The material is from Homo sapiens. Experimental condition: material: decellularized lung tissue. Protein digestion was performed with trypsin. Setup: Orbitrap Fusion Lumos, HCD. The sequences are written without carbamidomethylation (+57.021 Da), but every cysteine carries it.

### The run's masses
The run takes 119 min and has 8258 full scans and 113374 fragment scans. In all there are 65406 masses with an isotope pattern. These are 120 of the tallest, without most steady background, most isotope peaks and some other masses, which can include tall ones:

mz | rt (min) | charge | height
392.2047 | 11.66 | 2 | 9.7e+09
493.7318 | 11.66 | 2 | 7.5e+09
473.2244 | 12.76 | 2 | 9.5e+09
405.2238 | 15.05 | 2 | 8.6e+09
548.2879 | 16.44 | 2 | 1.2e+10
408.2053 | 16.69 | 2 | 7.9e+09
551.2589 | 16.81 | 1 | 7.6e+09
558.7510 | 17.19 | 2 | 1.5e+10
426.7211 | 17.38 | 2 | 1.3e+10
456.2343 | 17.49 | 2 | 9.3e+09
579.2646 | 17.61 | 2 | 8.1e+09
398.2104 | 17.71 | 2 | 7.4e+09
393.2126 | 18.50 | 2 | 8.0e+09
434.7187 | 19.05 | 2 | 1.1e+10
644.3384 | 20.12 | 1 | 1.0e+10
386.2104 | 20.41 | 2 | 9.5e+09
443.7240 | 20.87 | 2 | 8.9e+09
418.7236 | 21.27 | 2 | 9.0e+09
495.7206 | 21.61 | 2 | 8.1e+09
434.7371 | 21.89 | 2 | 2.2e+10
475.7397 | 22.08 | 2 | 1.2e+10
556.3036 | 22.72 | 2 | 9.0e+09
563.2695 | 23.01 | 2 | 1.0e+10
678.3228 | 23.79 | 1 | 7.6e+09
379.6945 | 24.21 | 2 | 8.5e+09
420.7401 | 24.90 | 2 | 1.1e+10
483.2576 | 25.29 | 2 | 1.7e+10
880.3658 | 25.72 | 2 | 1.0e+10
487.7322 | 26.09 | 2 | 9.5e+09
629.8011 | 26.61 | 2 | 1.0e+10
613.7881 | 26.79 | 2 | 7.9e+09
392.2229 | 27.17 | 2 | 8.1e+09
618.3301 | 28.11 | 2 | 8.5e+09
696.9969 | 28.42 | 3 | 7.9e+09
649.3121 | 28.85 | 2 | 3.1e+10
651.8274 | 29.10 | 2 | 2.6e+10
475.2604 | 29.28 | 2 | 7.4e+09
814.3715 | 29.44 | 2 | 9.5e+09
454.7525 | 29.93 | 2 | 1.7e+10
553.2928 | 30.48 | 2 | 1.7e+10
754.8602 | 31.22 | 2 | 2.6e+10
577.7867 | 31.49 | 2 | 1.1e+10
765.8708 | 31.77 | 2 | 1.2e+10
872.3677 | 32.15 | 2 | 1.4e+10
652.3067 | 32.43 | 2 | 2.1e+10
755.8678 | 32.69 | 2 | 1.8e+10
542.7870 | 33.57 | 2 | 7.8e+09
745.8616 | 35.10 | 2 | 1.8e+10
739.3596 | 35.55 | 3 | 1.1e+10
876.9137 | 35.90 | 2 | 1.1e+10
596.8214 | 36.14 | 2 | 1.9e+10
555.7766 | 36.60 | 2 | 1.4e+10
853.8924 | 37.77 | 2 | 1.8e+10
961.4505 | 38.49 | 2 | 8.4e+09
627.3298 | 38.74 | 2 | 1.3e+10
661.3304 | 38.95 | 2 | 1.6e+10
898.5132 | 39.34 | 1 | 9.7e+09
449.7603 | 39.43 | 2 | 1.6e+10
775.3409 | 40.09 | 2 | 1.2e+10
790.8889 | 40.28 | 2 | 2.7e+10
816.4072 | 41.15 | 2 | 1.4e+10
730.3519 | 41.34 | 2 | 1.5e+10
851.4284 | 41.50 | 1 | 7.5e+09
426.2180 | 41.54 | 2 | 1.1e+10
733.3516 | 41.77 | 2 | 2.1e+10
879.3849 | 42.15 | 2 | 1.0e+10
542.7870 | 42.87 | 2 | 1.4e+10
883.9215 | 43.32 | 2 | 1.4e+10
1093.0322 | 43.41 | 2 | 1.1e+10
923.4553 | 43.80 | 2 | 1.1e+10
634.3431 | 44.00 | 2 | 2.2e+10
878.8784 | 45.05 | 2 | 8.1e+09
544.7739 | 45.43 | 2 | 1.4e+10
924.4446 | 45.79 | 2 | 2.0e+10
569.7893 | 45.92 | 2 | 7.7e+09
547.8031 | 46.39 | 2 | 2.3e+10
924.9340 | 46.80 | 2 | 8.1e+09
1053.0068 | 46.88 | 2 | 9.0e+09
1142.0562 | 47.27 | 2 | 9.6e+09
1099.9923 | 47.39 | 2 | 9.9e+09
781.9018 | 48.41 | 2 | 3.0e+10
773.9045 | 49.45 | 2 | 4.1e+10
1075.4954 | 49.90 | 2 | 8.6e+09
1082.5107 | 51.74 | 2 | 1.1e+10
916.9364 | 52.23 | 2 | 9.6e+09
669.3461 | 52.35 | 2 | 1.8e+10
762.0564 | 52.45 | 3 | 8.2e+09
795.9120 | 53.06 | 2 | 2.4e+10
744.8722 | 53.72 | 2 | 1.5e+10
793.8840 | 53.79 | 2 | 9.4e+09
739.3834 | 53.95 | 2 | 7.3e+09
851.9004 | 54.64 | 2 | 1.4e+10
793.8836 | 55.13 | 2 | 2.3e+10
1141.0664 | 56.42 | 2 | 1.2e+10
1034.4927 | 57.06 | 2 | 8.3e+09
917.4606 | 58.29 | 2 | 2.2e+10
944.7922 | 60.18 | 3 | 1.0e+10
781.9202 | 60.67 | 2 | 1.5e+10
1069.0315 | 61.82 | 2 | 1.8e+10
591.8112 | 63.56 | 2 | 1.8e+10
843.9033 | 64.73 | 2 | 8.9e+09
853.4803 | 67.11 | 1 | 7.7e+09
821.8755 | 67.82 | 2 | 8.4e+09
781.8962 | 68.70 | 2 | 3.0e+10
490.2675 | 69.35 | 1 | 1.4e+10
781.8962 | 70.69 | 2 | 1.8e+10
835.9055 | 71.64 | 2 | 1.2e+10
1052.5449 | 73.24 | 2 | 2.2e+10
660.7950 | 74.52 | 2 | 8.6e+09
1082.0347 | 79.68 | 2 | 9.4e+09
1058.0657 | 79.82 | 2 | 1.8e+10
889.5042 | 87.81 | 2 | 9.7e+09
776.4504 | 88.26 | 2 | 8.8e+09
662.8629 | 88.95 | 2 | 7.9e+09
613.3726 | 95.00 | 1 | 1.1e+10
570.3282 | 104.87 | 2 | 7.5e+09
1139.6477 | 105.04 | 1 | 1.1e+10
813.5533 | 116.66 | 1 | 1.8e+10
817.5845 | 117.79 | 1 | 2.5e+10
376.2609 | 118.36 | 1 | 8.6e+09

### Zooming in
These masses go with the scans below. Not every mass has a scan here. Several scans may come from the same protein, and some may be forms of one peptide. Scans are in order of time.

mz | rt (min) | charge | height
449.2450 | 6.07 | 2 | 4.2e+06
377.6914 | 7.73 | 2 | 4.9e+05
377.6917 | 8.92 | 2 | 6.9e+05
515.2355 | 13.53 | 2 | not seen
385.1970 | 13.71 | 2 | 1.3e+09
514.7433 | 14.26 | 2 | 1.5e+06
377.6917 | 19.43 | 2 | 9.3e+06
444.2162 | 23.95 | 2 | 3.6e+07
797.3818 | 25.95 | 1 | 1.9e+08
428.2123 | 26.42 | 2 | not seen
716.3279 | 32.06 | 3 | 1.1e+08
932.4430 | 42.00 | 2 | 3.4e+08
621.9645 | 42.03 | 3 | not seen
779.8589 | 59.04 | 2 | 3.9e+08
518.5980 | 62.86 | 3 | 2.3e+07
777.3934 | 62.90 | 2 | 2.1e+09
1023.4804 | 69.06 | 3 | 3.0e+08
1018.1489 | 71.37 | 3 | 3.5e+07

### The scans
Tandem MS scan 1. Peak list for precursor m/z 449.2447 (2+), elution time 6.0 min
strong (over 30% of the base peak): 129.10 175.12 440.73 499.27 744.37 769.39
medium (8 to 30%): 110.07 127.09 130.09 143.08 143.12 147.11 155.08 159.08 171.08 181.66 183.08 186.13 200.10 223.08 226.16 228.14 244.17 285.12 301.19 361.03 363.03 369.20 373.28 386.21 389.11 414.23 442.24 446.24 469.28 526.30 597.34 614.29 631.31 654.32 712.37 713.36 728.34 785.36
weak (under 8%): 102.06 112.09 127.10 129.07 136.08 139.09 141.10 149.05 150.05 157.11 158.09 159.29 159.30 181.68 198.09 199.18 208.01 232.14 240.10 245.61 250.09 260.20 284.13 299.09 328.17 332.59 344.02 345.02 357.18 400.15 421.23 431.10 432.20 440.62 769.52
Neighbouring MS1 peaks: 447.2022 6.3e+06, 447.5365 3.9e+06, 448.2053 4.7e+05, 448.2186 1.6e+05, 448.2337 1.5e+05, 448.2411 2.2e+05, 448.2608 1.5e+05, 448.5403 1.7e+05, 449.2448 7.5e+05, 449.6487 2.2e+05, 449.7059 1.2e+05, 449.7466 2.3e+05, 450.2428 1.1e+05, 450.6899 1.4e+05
What it could be:
  KGDAGPAGPK 0.99
Protein: Collagen alpha-1(I) chain (COL1A1, P02452)
Annotated peaks: y1+ at 147.11; y2+ at 244.17; y3+ at 301.19; y5+ at 469.28; y6+ at 526.30; y7+ at 597.34; y8+ at 712.37; y9+ at 769.39; b2+ at 186.13; b8+ at 654.32; y1-H2O+ at 129.10; y1-NH3+ at 130.09; y2-H2O+ at 226.16; b3-NH3+ at 284.13; parent-NH3++ at 440.73

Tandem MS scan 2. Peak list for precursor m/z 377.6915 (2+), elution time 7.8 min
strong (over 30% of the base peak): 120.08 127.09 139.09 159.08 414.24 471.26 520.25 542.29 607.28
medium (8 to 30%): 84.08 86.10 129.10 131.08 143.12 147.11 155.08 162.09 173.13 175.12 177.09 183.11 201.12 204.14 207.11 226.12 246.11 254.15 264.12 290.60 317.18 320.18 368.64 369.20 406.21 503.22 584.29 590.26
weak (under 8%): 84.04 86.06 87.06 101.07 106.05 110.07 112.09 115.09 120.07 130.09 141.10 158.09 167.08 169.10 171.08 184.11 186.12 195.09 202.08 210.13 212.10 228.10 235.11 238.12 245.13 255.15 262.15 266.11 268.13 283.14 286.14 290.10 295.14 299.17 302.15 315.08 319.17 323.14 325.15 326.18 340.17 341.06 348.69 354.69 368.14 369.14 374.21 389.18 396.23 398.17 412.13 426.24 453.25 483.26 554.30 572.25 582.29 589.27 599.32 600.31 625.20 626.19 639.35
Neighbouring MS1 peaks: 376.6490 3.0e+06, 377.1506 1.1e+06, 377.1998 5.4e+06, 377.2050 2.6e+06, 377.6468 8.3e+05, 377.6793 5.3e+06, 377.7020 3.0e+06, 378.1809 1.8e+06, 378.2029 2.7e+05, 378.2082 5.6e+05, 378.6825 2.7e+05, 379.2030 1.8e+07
What it could be:
  GP[+15.9949]P[+15.9949]GPP[+15.9949]GK 0.75
Protein: Collagen alpha-1(I) chain (COL1A1, P02452) (or a close relative), if the peptide is right
Annotated peaks: y1+ at 147.11; y2+ at 204.14; y3+ at 317.18; y4+ at 414.24; y5+ at 471.26; b2+ at 171.08; y1-H2O+ at 129.10; y1-NH3+ at 130.09; y2-H2O+ at 186.12; y3-H2O+ at 299.17; y4-H2O+ at 396.23; b3-H2O+ at 266.11; b4-H2O+ at 323.14; b7-H2O+ at 590.26; imm K-NH3 at 84.08

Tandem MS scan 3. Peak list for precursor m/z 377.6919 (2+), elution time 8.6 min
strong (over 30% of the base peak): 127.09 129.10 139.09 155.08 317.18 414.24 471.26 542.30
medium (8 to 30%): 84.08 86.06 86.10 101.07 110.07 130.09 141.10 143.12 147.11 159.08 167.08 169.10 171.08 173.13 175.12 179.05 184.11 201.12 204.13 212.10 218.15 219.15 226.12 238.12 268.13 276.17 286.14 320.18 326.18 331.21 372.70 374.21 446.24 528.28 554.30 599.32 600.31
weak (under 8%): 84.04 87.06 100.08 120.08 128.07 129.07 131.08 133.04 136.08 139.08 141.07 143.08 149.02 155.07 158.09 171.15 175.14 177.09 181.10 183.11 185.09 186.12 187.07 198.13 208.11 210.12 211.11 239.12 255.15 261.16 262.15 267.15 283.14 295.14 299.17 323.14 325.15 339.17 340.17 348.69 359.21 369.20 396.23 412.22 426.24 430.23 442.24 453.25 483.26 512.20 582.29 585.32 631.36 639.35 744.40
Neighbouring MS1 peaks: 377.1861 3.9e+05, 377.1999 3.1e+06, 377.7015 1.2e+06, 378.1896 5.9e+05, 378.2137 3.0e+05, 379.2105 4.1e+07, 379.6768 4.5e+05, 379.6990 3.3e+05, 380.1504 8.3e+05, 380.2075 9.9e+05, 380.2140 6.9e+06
What it could be:
  GP[+15.9949]P[+15.9949]GPP[+15.9949]GK 0.55
  GPP[+15.9949]GP[+15.9949]P[+15.9949]GK 0.20
Protein: Collagen alpha-1(I) chain (COL1A1, P02452) (or a close relative), if the peptide is right
Annotated peaks for the first candidate: y1+ at 147.11; y2+ at 204.13; y3+ at 317.18; y4+ at 414.24; y5+ at 471.26; b2+ at 171.08; y1-H2O+ at 129.10; y1-NH3+ at 130.09; y2-H2O+ at 186.12; y3-H2O+ at 299.17; b4-H2O+ at 323.14; a2+ at 143.08; P[+15.9949]GP internal at 268.13; GPP[+15.9949]G internal at 325.15; imm K-NH3 at 84.08

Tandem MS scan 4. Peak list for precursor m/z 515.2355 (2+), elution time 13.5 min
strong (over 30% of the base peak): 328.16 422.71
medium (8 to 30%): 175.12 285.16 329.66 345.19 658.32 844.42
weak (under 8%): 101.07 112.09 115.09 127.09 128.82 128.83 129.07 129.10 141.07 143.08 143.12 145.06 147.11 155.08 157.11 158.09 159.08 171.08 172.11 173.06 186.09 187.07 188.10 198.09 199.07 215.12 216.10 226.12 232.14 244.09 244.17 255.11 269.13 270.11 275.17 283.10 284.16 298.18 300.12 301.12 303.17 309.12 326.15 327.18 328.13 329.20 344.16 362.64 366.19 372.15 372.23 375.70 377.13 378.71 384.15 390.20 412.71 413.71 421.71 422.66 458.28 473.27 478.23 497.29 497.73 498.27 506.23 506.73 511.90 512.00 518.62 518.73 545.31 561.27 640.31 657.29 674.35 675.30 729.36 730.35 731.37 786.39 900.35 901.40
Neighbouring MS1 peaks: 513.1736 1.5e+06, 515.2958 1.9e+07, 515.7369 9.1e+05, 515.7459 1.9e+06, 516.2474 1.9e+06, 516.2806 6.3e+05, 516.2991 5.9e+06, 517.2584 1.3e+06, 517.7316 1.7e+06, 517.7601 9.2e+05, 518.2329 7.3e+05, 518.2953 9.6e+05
What it could be:
  GAN[+0.9840]GAPGNDGAK 0.90
Protein: Collagen alpha-1(I) chain (COL1A1, P02452)
Annotated peaks: y1+ at 147.11; y3+ at 275.17; y4+ at 390.20; y6+ at 561.27; y7+ at 658.32; y7++ at 329.66; y8+ at 729.36; y9+ at 786.39; y10+ at 901.40; b2+ at 129.07; b3+ at 244.09; b4+ at 301.12; b5+ at 372.15; y1-H2O+ at 129.10; y7-H2O+ at 640.31; b4-H2O+ at 283.10; a2+ at 101.07; a3+ at 216.10; a5+ at 344.16; parent-H2O++ at 506.23; parent-H2O++ isotope at 506.73

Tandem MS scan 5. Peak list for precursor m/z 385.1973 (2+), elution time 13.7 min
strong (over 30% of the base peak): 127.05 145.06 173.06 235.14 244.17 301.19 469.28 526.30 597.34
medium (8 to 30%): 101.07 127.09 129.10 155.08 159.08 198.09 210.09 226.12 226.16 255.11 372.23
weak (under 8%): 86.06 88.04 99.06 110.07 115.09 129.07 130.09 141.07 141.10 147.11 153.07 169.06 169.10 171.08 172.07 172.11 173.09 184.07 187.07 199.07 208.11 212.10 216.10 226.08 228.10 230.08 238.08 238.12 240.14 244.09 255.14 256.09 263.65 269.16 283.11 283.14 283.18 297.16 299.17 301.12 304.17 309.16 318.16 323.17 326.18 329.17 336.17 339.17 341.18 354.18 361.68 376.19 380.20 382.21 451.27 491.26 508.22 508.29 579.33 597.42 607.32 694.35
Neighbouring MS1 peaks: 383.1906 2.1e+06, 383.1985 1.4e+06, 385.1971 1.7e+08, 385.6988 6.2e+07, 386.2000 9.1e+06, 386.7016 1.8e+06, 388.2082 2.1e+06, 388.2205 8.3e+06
Against scan 1, the neutral mass is about 128.09 Da lighter. Shared peaks include scan 1's y1+, y2+, y3+, y5+, y6+ and y7+.
What it could be:
  GDAGPAGPK 0.99
Protein: Collagen alpha-1(I) chain (COL1A1, P02452)
Annotated peaks: y1+ at 147.11; y2+ at 244.17; y3+ at 301.19; y4+ at 372.23; y5+ at 469.28; y5++ at 235.14; y6+ at 526.30; y6++ at 263.65; y7+ at 597.34; y7++ at 299.17; b2+ at 173.06; b3+ at 244.09; b4+ at 301.12; y1-H2O+ at 129.10; y1-NH3+ at 130.09; y2-H2O+ at 226.16; y3-H2O+ at 283.18; y8-H2O+ at 694.35; b3-H2O+ at 226.08; b4-H2O+ at 283.11; b7-H2O+ at 508.22; a2+ at 145.06; a3+ at 216.10; parent-H2O++ at 376.19; AG-CO internal at 101.07; GP-CO internal at 127.09; AG internal at 129.07; PA-CO internal at 141.10; GP internal at 155.08; DA-CO internal at 159.08; PA internal at 169.10; DA internal at 187.07; AGP internal at 226.12; GPAG internal at 283.14; AGPA internal at 297.16; PAGP internal at 323.17; imm D at 88.04

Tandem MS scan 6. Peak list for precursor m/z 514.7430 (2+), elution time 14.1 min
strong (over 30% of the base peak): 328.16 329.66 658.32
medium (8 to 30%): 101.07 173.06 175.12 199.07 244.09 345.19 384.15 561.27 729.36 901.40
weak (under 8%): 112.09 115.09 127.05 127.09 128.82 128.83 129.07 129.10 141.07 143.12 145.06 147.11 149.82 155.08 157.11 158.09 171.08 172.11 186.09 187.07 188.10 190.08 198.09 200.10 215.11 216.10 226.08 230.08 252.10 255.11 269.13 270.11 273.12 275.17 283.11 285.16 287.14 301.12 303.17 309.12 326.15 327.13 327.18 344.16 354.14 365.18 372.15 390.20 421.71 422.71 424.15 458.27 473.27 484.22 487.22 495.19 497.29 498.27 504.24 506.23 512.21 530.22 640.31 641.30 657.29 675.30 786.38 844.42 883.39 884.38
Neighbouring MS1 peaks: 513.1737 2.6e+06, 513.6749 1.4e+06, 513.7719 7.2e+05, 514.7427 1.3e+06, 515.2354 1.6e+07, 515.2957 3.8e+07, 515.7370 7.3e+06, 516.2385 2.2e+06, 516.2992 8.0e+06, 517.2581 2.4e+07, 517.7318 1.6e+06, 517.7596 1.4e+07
Against scan 4, this peptide measures about 0.98 Da lighter. The peaks in common include scan 4's y1+, y3+, y4+, y6+, y7+, y7++, y8+ and y9+.
What it could be:
  GANGAPGNDGAK 0.99
Protein: Collagen alpha-1(I) chain (COL1A1, P02452)
Annotated peaks: y1+ at 147.11; y3+ at 275.17; y4+ at 390.20; y5+ at 504.24; y6+ at 561.27; y7+ at 658.32; y7++ at 329.66; y8+ at 729.36; y8++ at 365.18; y9+ at 786.38; b2+ at 129.07; y1-H2O+ at 129.10; y5-NH3+ at 487.22; y7-H2O+ at 640.31; y10-NH3+ at 883.39; b3-NH3+ at 226.08; b4-NH3+ at 283.11; b5-NH3+ at 354.14; a2+ at 101.07; a3+ at 215.11; parent-NH3++ at 506.23; PG-CO internal at 127.09; DG-CO internal at 145.06; PG internal at 155.08; AN-CO internal at 158.09; DG internal at 173.06; AN internal at 186.09; ND internal at 230.08; DGA internal at 244.09; PGN internal at 269.13; PGND internal at 384.15; PGNDGA internal at 512.21

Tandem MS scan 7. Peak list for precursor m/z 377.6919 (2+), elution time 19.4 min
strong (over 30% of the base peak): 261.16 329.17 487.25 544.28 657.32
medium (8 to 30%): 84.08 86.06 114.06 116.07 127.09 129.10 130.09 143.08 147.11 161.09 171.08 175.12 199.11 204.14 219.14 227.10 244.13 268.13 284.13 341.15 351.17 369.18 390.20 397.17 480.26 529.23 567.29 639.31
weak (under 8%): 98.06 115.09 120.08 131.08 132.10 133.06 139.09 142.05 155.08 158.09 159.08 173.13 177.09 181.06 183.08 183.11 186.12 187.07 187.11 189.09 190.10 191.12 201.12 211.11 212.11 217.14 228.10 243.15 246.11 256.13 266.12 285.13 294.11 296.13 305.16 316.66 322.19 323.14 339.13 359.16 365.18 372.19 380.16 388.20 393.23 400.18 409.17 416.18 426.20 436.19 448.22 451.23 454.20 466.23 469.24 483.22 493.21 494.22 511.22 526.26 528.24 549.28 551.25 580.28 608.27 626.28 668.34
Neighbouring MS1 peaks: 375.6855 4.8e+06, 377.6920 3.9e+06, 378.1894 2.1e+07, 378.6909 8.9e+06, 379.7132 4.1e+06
What it could be: unknown

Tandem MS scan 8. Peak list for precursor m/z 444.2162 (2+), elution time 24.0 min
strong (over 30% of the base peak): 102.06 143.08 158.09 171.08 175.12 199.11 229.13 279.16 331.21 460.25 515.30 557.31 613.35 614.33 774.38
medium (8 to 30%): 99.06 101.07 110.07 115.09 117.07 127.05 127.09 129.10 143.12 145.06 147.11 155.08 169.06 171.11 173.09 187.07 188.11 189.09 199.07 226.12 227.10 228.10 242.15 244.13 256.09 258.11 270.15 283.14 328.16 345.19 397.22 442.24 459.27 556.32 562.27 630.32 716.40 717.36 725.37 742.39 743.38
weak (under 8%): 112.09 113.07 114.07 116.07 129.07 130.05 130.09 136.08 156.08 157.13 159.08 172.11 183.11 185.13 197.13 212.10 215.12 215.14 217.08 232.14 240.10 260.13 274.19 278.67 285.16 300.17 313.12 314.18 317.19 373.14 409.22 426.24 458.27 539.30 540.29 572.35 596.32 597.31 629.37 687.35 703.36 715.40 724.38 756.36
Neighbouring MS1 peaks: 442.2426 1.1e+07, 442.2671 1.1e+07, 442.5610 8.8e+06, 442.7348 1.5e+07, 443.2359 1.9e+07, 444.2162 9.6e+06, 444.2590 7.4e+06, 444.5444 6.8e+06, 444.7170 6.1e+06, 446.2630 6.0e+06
What it could be:
  GSEGPQ[+0.9840]GVR 0.95
Protein: Collagen alpha-1(I) chain (COL1A1, P02452)
Annotated peaks: y1+ at 175.12; y2+ at 274.19; y3+ at 331.21; y4+ at 460.25; y5+ at 557.31; y5++ at 279.16; y6+ at 614.33; y7+ at 743.38; b2+ at 145.06; y1-NH3+ at 158.09; y3-NH3+ at 314.18; y4-H2O+ at 442.24; y5-NH3+ at 540.29; y6-NH3+ at 597.31; y7-H2O+ at 725.37; b2-H2O+ at 127.05; b3-H2O+ at 256.09; b4-H2O+ at 313.12; a2+ at 117.07; imm E at 102.06; imm R-NH3 at 112.09

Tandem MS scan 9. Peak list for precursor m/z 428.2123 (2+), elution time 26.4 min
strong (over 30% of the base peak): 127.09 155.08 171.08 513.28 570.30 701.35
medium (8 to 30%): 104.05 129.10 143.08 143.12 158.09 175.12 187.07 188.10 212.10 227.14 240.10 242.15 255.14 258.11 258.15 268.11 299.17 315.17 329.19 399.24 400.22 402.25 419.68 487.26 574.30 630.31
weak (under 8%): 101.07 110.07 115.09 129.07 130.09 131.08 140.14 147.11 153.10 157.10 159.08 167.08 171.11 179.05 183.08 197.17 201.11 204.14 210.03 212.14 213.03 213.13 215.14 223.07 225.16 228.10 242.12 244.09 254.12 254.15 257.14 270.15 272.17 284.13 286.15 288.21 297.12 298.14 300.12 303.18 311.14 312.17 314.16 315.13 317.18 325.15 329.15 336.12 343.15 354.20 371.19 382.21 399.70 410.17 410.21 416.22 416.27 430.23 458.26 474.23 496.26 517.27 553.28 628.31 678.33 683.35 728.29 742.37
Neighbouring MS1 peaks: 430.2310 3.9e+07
What it could be:
  GPMGPSGPR 0.99
Protein: Collagen alpha-1(I) chain (COL1A1, P02452)
Annotated peaks: y1+ at 175.12; y2+ at 272.17; y5+ at 513.28; y5++ at 257.14; y6+ at 570.30; y7+ at 701.35; y8++ at 399.70; b2+ at 155.08; b4+ at 343.15; y1-NH3+ at 158.09; y3-NH3+ at 312.17; y5-NH3+ at 496.26; y6-NH3+ at 553.28; b3-H2O+ at 268.11; a2+ at 127.09; GPS internal at 242.12; imm M at 104.05

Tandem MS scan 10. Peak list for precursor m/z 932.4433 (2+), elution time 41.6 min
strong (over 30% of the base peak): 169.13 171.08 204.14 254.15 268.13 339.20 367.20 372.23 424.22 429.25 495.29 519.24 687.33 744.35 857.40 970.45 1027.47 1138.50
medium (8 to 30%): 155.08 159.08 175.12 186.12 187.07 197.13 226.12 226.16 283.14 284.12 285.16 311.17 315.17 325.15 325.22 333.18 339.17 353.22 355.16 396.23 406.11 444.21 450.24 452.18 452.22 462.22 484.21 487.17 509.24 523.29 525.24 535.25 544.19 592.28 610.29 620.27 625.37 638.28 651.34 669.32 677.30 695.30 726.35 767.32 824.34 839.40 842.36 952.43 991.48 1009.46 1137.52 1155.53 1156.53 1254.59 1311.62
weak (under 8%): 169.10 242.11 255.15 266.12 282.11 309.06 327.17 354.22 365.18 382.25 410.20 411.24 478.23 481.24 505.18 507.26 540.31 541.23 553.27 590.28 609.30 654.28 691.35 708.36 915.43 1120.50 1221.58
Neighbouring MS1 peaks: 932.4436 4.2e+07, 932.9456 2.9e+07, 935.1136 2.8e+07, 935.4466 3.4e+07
What it could be:
  GEP[+15.9949]GPVGVQGP[+15.9949]P[+15.9949]GPAGEEGK 0.60
  GEPGP[+15.9949]VGVQGP[+15.9949]P[+15.9949]GPAGEEGK 0.15
Protein: Collagen alpha-1(I) chain (COL1A1, P02452), if the peptide is right
Annotated peaks for the first candidate: y2+ at 204.14; y3+ at 333.18; y4+ at 462.22; y5+ at 519.24; y6+ at 590.28; y7+ at 687.33; y8+ at 744.35; y9+ at 857.40; y10+ at 970.45; y11+ at 1027.47; y12+ at 1155.53; y13+ at 1254.59; y14+ at 1311.62; y18++ at 839.40; b2+ at 187.07; b6+ at 553.27; b7+ at 610.29; y2-H2O+ at 186.12; y3-H2O+ at 315.17; y4-H2O+ at 444.21; y7-H2O+ at 669.32; y8-H2O+ at 726.35; y10-H2O+ at 952.43; y11-H2O+ at 1009.46; y12-H2O+ at 1137.52; y12-NH3+ at 1138.50; b3-H2O+ at 282.11; b6-H2O+ at 535.25; b7-H2O+ at 592.28; b8-H2O+ at 691.35; a2+ at 159.08; GPA internal at 226.12; GPV internal at 254.15; P[+15.9949]GP internal at 268.13; GPAG internal at 283.14; GP[+15.9949]P[+15.9949] internal at 284.12; GVQ internal at 285.16; GPVG internal at 311.17; P[+15.9949]GPA internal at 339.17; PVGV internal at 353.22; PAGE internal at 355.16; P[+15.9949]GPV internal at 367.20; P[+15.9949]GPVG internal at 424.22; P[+15.9949]P[+15.9949]GPA internal at 452.22; PAGEE internal at 484.21; P[+15.9949]P[+15.9949]GPAG internal at 509.24; P[+15.9949]GPVGV internal at 523.29; PAGEEG internal at 541.23; y12+ isotope at 1156.53

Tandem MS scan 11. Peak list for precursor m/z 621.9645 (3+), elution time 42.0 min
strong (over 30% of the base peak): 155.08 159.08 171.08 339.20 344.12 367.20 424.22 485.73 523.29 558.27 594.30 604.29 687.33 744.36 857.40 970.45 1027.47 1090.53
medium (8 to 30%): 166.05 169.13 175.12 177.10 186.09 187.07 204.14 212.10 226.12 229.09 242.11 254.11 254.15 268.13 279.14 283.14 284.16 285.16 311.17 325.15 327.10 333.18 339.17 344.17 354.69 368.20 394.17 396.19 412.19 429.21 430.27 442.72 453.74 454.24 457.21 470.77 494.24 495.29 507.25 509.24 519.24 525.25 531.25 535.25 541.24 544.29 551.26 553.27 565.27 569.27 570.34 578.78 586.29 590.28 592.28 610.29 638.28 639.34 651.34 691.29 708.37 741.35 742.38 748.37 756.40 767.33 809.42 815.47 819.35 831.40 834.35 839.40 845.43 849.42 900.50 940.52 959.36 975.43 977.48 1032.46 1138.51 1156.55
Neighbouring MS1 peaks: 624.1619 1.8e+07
What it could be:
  GEP[+15.9949]GPVGVQGP[+15.9949]P[+15.9949]GPAGEEGK 0.70
  GEPGP[+15.9949]VGVQGP[+15.9949]P[+15.9949]GPAGEEGK 0.05
Protein: Collagen alpha-1(I) chain (COL1A1, P02452), if the peptide is right
Annotated peaks for the first candidate: y2+ at 204.14; y3+ at 333.18; y5+ at 519.24; y6+ at 590.28; y7+ at 687.33; y7++ at 344.17; y8+ at 744.36; y9+ at 857.40; y9++ at 429.21; y10+ at 970.45; y10++ at 485.73; y11+ at 1027.47; b2+ at 187.07; b6+ at 553.27; b7+ at 610.29; y12-NH3+ at 1138.51; y12-H2O++ at 569.27; b6-H2O+ at 535.25; b7-H2O+ at 592.28; a2+ at 159.08; GPA internal at 226.12; GPV internal at 254.15; P[+15.9949]GP internal at 268.13; GPAG internal at 283.14; GVQ internal at 285.16; GPVG internal at 311.17; P[+15.9949]GPA internal at 339.17; P[+15.9949]GPV internal at 367.20; P[+15.9949]GPAG internal at 396.19; QGP[+15.9949]P[+15.9949] internal at 412.19; P[+15.9949]GPVG internal at 424.22; P[+15.9949]P[+15.9949]GPAG internal at 509.24; P[+15.9949]GPVGV internal at 523.29

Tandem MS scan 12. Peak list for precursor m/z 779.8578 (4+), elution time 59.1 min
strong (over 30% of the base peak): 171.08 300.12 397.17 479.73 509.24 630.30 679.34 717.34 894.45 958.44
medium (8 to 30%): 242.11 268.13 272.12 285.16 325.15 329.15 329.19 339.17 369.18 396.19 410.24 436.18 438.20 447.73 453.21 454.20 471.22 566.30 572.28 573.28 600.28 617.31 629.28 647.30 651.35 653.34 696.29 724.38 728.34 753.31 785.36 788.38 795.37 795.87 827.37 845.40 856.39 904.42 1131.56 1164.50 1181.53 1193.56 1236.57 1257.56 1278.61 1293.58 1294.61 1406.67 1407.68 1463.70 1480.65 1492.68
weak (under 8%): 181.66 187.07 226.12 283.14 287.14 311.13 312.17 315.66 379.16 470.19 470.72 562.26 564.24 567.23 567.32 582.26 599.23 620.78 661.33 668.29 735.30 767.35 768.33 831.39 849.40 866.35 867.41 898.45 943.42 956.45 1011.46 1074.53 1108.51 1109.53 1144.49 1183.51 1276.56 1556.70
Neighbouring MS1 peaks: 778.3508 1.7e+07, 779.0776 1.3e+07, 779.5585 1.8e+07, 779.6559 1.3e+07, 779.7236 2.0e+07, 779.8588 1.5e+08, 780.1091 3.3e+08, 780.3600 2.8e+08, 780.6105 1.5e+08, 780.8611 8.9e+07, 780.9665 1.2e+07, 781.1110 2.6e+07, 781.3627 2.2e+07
What it could be:
  GLP[+15.9949]GP[+15.9949]PGAP[+15.9949]GPQGFQGPP[+15.9949]GEP[+15.9949]GEP[+15.9949]GASGPM[+15.9949]GPR 0.35
Protein: Collagen alpha-1(I) chain (COL1A1, P02452), if the peptide is right
Annotated peaks: y3+ at 329.19; y5+ at 573.28; y5++ at 287.14; y6+ at 630.30; y6++ at 315.66; y7+ at 717.34; y8+ at 788.38; y9+ at 845.40; y10+ at 958.44; y10++ at 479.73; y12+ at 1144.49; y13+ at 1257.56; y13++ at 629.28; y17++ at 827.37; b8+ at 679.34; b12+ at 1074.53; b13+ at 1131.56; b14+ at 1278.61; b15+ at 1406.67; b16+ at 1463.70; y3-NH3+ at 312.17; y7-CH4SO+ at 653.34; y8-CH4SO+ at 724.38; y10-CH4SO+ at 894.45; y10-CH4SO++ at 447.73; y10-H2O++ at 470.72; y12-NH3++ at 564.24; y13-CH4SO+ at 1193.56; y13-NH3++ at 620.78; y16-CH4SO+ at 1492.68; y17-CH4SO++ at 795.37; b8-H2O+ at 661.33; a8+ at 651.35; PGA internal at 226.12; GAP[+15.9949] internal at 242.11; GP[+15.9949]P internal at 268.13; GPQ internal at 283.14; P[+15.9949]GE internal at 300.12; GP[+15.9949]PG internal at 325.15; P[+15.9949]GAS internal at 329.15; P[+15.9949]PGA internal at 339.17; P[+15.9949]GPQ internal at 396.19; PP[+15.9949]GE internal at 397.17; P[+15.9949]GP[+15.9949]PG internal at 438.20; P[+15.9949]GPQG internal at 453.21; P[+15.9949]GEP[+15.9949]G internal at 470.19; P[+15.9949]GP[+15.9949]PGA internal at 509.24; P[+15.9949]GEP[+15.9949]GE internal at 599.23; P[+15.9949]GPQGF internal at 600.28; y10-H2O++ isotope at 471.22; y17-CH4SO++ isotope at 795.87; b15+ isotope at 1407.68

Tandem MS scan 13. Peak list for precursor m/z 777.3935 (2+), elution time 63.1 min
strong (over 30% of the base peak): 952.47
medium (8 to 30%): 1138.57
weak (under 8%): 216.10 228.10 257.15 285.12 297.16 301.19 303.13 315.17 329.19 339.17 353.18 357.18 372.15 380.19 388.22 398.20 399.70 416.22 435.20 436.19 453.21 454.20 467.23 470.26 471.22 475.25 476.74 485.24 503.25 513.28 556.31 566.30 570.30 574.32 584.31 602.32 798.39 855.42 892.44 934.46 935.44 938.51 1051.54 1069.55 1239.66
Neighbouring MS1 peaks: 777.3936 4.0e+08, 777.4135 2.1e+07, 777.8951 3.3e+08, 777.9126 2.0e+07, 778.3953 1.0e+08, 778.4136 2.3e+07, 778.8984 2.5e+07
Relative to scan 9, the neutral mass is about 698.36 Da heavier. Recurring here: that scan's y5+, y6+ and y8++.
What it could be:
  STGGISVPGPMGPSGPR 0.99
Protein: Collagen alpha-1(I) chain (COL1A1, P02452)
Annotated peaks: y5+ at 513.28; y6+ at 570.30; y8+ at 798.39; y8++ at 399.70; y9+ at 855.42; y10+ at 952.47; y10++ at 476.74; y11+ at 1051.54; b4+ at 303.13; b5+ at 416.22; b6+ at 503.25; b7+ at 602.32; b13+ at 1138.57; y10-H2O+ at 934.46; y10-NH3+ at 935.44; b3-H2O+ at 228.10; b4-H2O+ at 285.12; b5-H2O+ at 398.20; b6-H2O+ at 485.24; b7-H2O+ at 584.31; a5+ at 388.22; a6+ at 475.25; a7+ at 574.32; TGG internal at 216.10; GGIS internal at 315.17; PSGP internal at 339.17

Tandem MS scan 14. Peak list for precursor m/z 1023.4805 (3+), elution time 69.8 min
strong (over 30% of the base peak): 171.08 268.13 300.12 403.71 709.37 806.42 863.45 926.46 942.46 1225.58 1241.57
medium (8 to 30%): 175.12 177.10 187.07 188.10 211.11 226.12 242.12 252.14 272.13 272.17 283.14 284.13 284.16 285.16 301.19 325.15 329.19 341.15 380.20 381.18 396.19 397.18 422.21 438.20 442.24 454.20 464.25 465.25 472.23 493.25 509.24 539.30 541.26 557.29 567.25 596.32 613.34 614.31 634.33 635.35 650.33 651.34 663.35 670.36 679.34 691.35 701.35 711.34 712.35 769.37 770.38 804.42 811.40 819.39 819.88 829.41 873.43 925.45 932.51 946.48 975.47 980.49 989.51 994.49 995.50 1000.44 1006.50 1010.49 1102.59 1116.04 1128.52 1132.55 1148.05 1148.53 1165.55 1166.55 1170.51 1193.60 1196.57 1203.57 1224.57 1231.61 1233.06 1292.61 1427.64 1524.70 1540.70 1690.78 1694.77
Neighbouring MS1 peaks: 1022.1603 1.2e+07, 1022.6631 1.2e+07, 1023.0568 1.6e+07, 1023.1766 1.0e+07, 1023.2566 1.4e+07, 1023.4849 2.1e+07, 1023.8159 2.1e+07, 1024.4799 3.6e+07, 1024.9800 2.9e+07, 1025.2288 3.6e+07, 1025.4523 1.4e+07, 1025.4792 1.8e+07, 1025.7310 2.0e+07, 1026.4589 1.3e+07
What it could be:
  GLP[+15.9949]GPPGAP[+15.9949]GPQGFQGPPGEP[+15.9949]GEP[+15.9949]GASGPMGPR 0.35
  GLP[+15.9949]GPPGAP[+15.9949]GPQGFQGPP[+15.9949]GEPGEP[+15.9949]GASGPMGPR 0.05
Protein: Collagen alpha-1(I) chain (COL1A1, P02452), if the peptide is right
Annotated peaks for the first candidate: y1+ at 175.12; y2+ at 272.17; y3+ at 329.19; y5+ at 557.29; y6+ at 614.31; y7+ at 701.35; y9+ at 829.41; y10+ at 942.46; y12+ at 1128.52; y13+ at 1241.57; y15+ at 1427.64; y16+ at 1524.70; y25++ at 1203.57; b3+ at 284.16; b8+ at 663.35; y9-H2O+ at 811.40; y13-NH3+ at 1224.57

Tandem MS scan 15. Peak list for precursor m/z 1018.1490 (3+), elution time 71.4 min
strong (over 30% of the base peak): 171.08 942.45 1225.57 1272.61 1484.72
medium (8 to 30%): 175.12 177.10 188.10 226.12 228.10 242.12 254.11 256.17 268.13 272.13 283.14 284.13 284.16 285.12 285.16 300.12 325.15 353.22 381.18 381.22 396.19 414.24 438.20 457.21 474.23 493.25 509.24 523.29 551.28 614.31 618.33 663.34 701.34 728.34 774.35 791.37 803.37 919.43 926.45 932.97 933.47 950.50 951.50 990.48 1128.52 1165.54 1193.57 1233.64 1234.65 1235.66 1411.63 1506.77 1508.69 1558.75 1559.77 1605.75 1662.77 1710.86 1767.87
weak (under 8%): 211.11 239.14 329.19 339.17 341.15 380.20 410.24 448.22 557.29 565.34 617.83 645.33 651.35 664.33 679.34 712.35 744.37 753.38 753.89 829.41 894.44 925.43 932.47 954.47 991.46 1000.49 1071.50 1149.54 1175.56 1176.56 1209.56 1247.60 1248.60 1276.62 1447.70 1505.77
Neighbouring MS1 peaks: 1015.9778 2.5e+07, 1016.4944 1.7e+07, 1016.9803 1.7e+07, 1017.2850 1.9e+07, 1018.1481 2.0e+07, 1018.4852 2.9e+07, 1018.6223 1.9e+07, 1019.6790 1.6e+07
What it could be:
  GLP[+15.9949]GPPGAP[+15.9949]GPQGFQGPPGEPGEP[+15.9949]GASGPMGPR 0.45
  GLP[+15.9949]GPP[+15.9949]GAPGPQGFQGPPGEPGEP[+15.9949]GASGPMGPR 0.25
Protein: Collagen alpha-1(I) chain (COL1A1, P02452), if the peptide is right
Annotated peaks for the first candidate: y1+ at 175.12; y3+ at 329.19; y5+ at 557.29; y6+ at 614.31; y7+ at 701.34; y9+ at 829.41; y10+ at 942.45; y11+ at 1071.50; y12+ at 1128.52; y13+ at 1225.57; y15+ at 1411.63; y16+ at 1508.69; y17+ at 1605.75; y17++ at 803.37; y18+ at 1662.77; b3+ at 284.16; b8+ at 663.34; b16+ at 1447.70; y10-NH3+ at 925.43; a3+ at 256.17; PGA internal at 226.12; GAP[+15.9949] internal at 242.12; P[+15.9949]GP internal at 268.13; GPQ internal at 283.14; PGE internal at 284.13; GEP[+15.9949] internal at 300.12; PGAP[+15.9949] internal at 339.17; GEPG internal at 341.15; QGPP internal at 380.20; PPGE internal at 381.18; P[+15.9949]GPQ internal at 396.19; PGEPG internal at 438.20; P[+15.9949]GPPGA internal at 493.25

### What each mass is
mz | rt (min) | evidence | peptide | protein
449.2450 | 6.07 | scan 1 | KGDAGPAGPK | COL1A1
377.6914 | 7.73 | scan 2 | GP[+15.9949]P[+15.9949]GPP[+15.9949]GK (uncertain) | COL1A1 (or a close relative), if the peptide is right
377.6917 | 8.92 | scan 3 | GP[+15.9949]P[+15.9949]GPP[+15.9949]GK (uncertain) | COL1A1 (or a close relative), if the peptide is right
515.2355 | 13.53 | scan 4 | GAN[+0.9840]GAPGNDGAK | COL1A1
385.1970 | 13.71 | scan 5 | GDAGPAGPK | COL1A1
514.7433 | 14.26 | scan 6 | GANGAPGNDGAK | COL1A1
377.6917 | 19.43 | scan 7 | unknown | -
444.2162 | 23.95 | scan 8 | GSEGPQ[+0.9840]GVR | COL1A1
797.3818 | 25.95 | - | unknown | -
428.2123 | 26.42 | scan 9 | GPMGPSGPR | COL1A1
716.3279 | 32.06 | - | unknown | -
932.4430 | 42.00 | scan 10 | GEP[+15.9949]GPVGVQGP[+15.9949]P[+15.9949]GPAGEEGK (uncertain) | COL1A1, if the peptide is right
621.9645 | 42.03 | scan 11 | GEP[+15.9949]GPVGVQGP[+15.9949]P[+15.9949]GPAGEEGK (uncertain) | COL1A1, if the peptide is right
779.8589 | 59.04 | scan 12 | GLP[+15.9949]GP[+15.9949]PGAP[+15.9949]GPQGFQGPP[+15.9949]GEP[+15.9949]GEP[+15.9949]GASGPM[+15.9949]GPR (only a guess) | COL1A1, if the peptide is right
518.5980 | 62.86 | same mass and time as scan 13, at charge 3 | STGGISVPGPMGPSGPR | COL1A1
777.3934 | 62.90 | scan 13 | STGGISVPGPMGPSGPR | COL1A1
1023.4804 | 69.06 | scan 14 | GLP[+15.9949]GPPGAP[+15.9949]GPQGFQGPPGEP[+15.9949]GEP[+15.9949]GASGPMGPR (only a guess) | COL1A1, if the peptide is right
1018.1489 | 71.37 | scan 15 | GLP[+15.9949]GPPGAP[+15.9949]GPQGFQGPPGEPGEP[+15.9949]GASGPMGPR (only a guess) | COL1A1, if the peptide is right

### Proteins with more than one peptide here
- Scans 1, 4, 5, 6, 8, 9 and 13: 6 peptides of Collagen alpha-1(I) chain (COL1A1, P02452). These scans cover residues 171-187, 277-286, 362-370 and 698-709 of its 1464 residues. Scans 2, 3, 10, 11, 12, 14 and 15 may belong here too.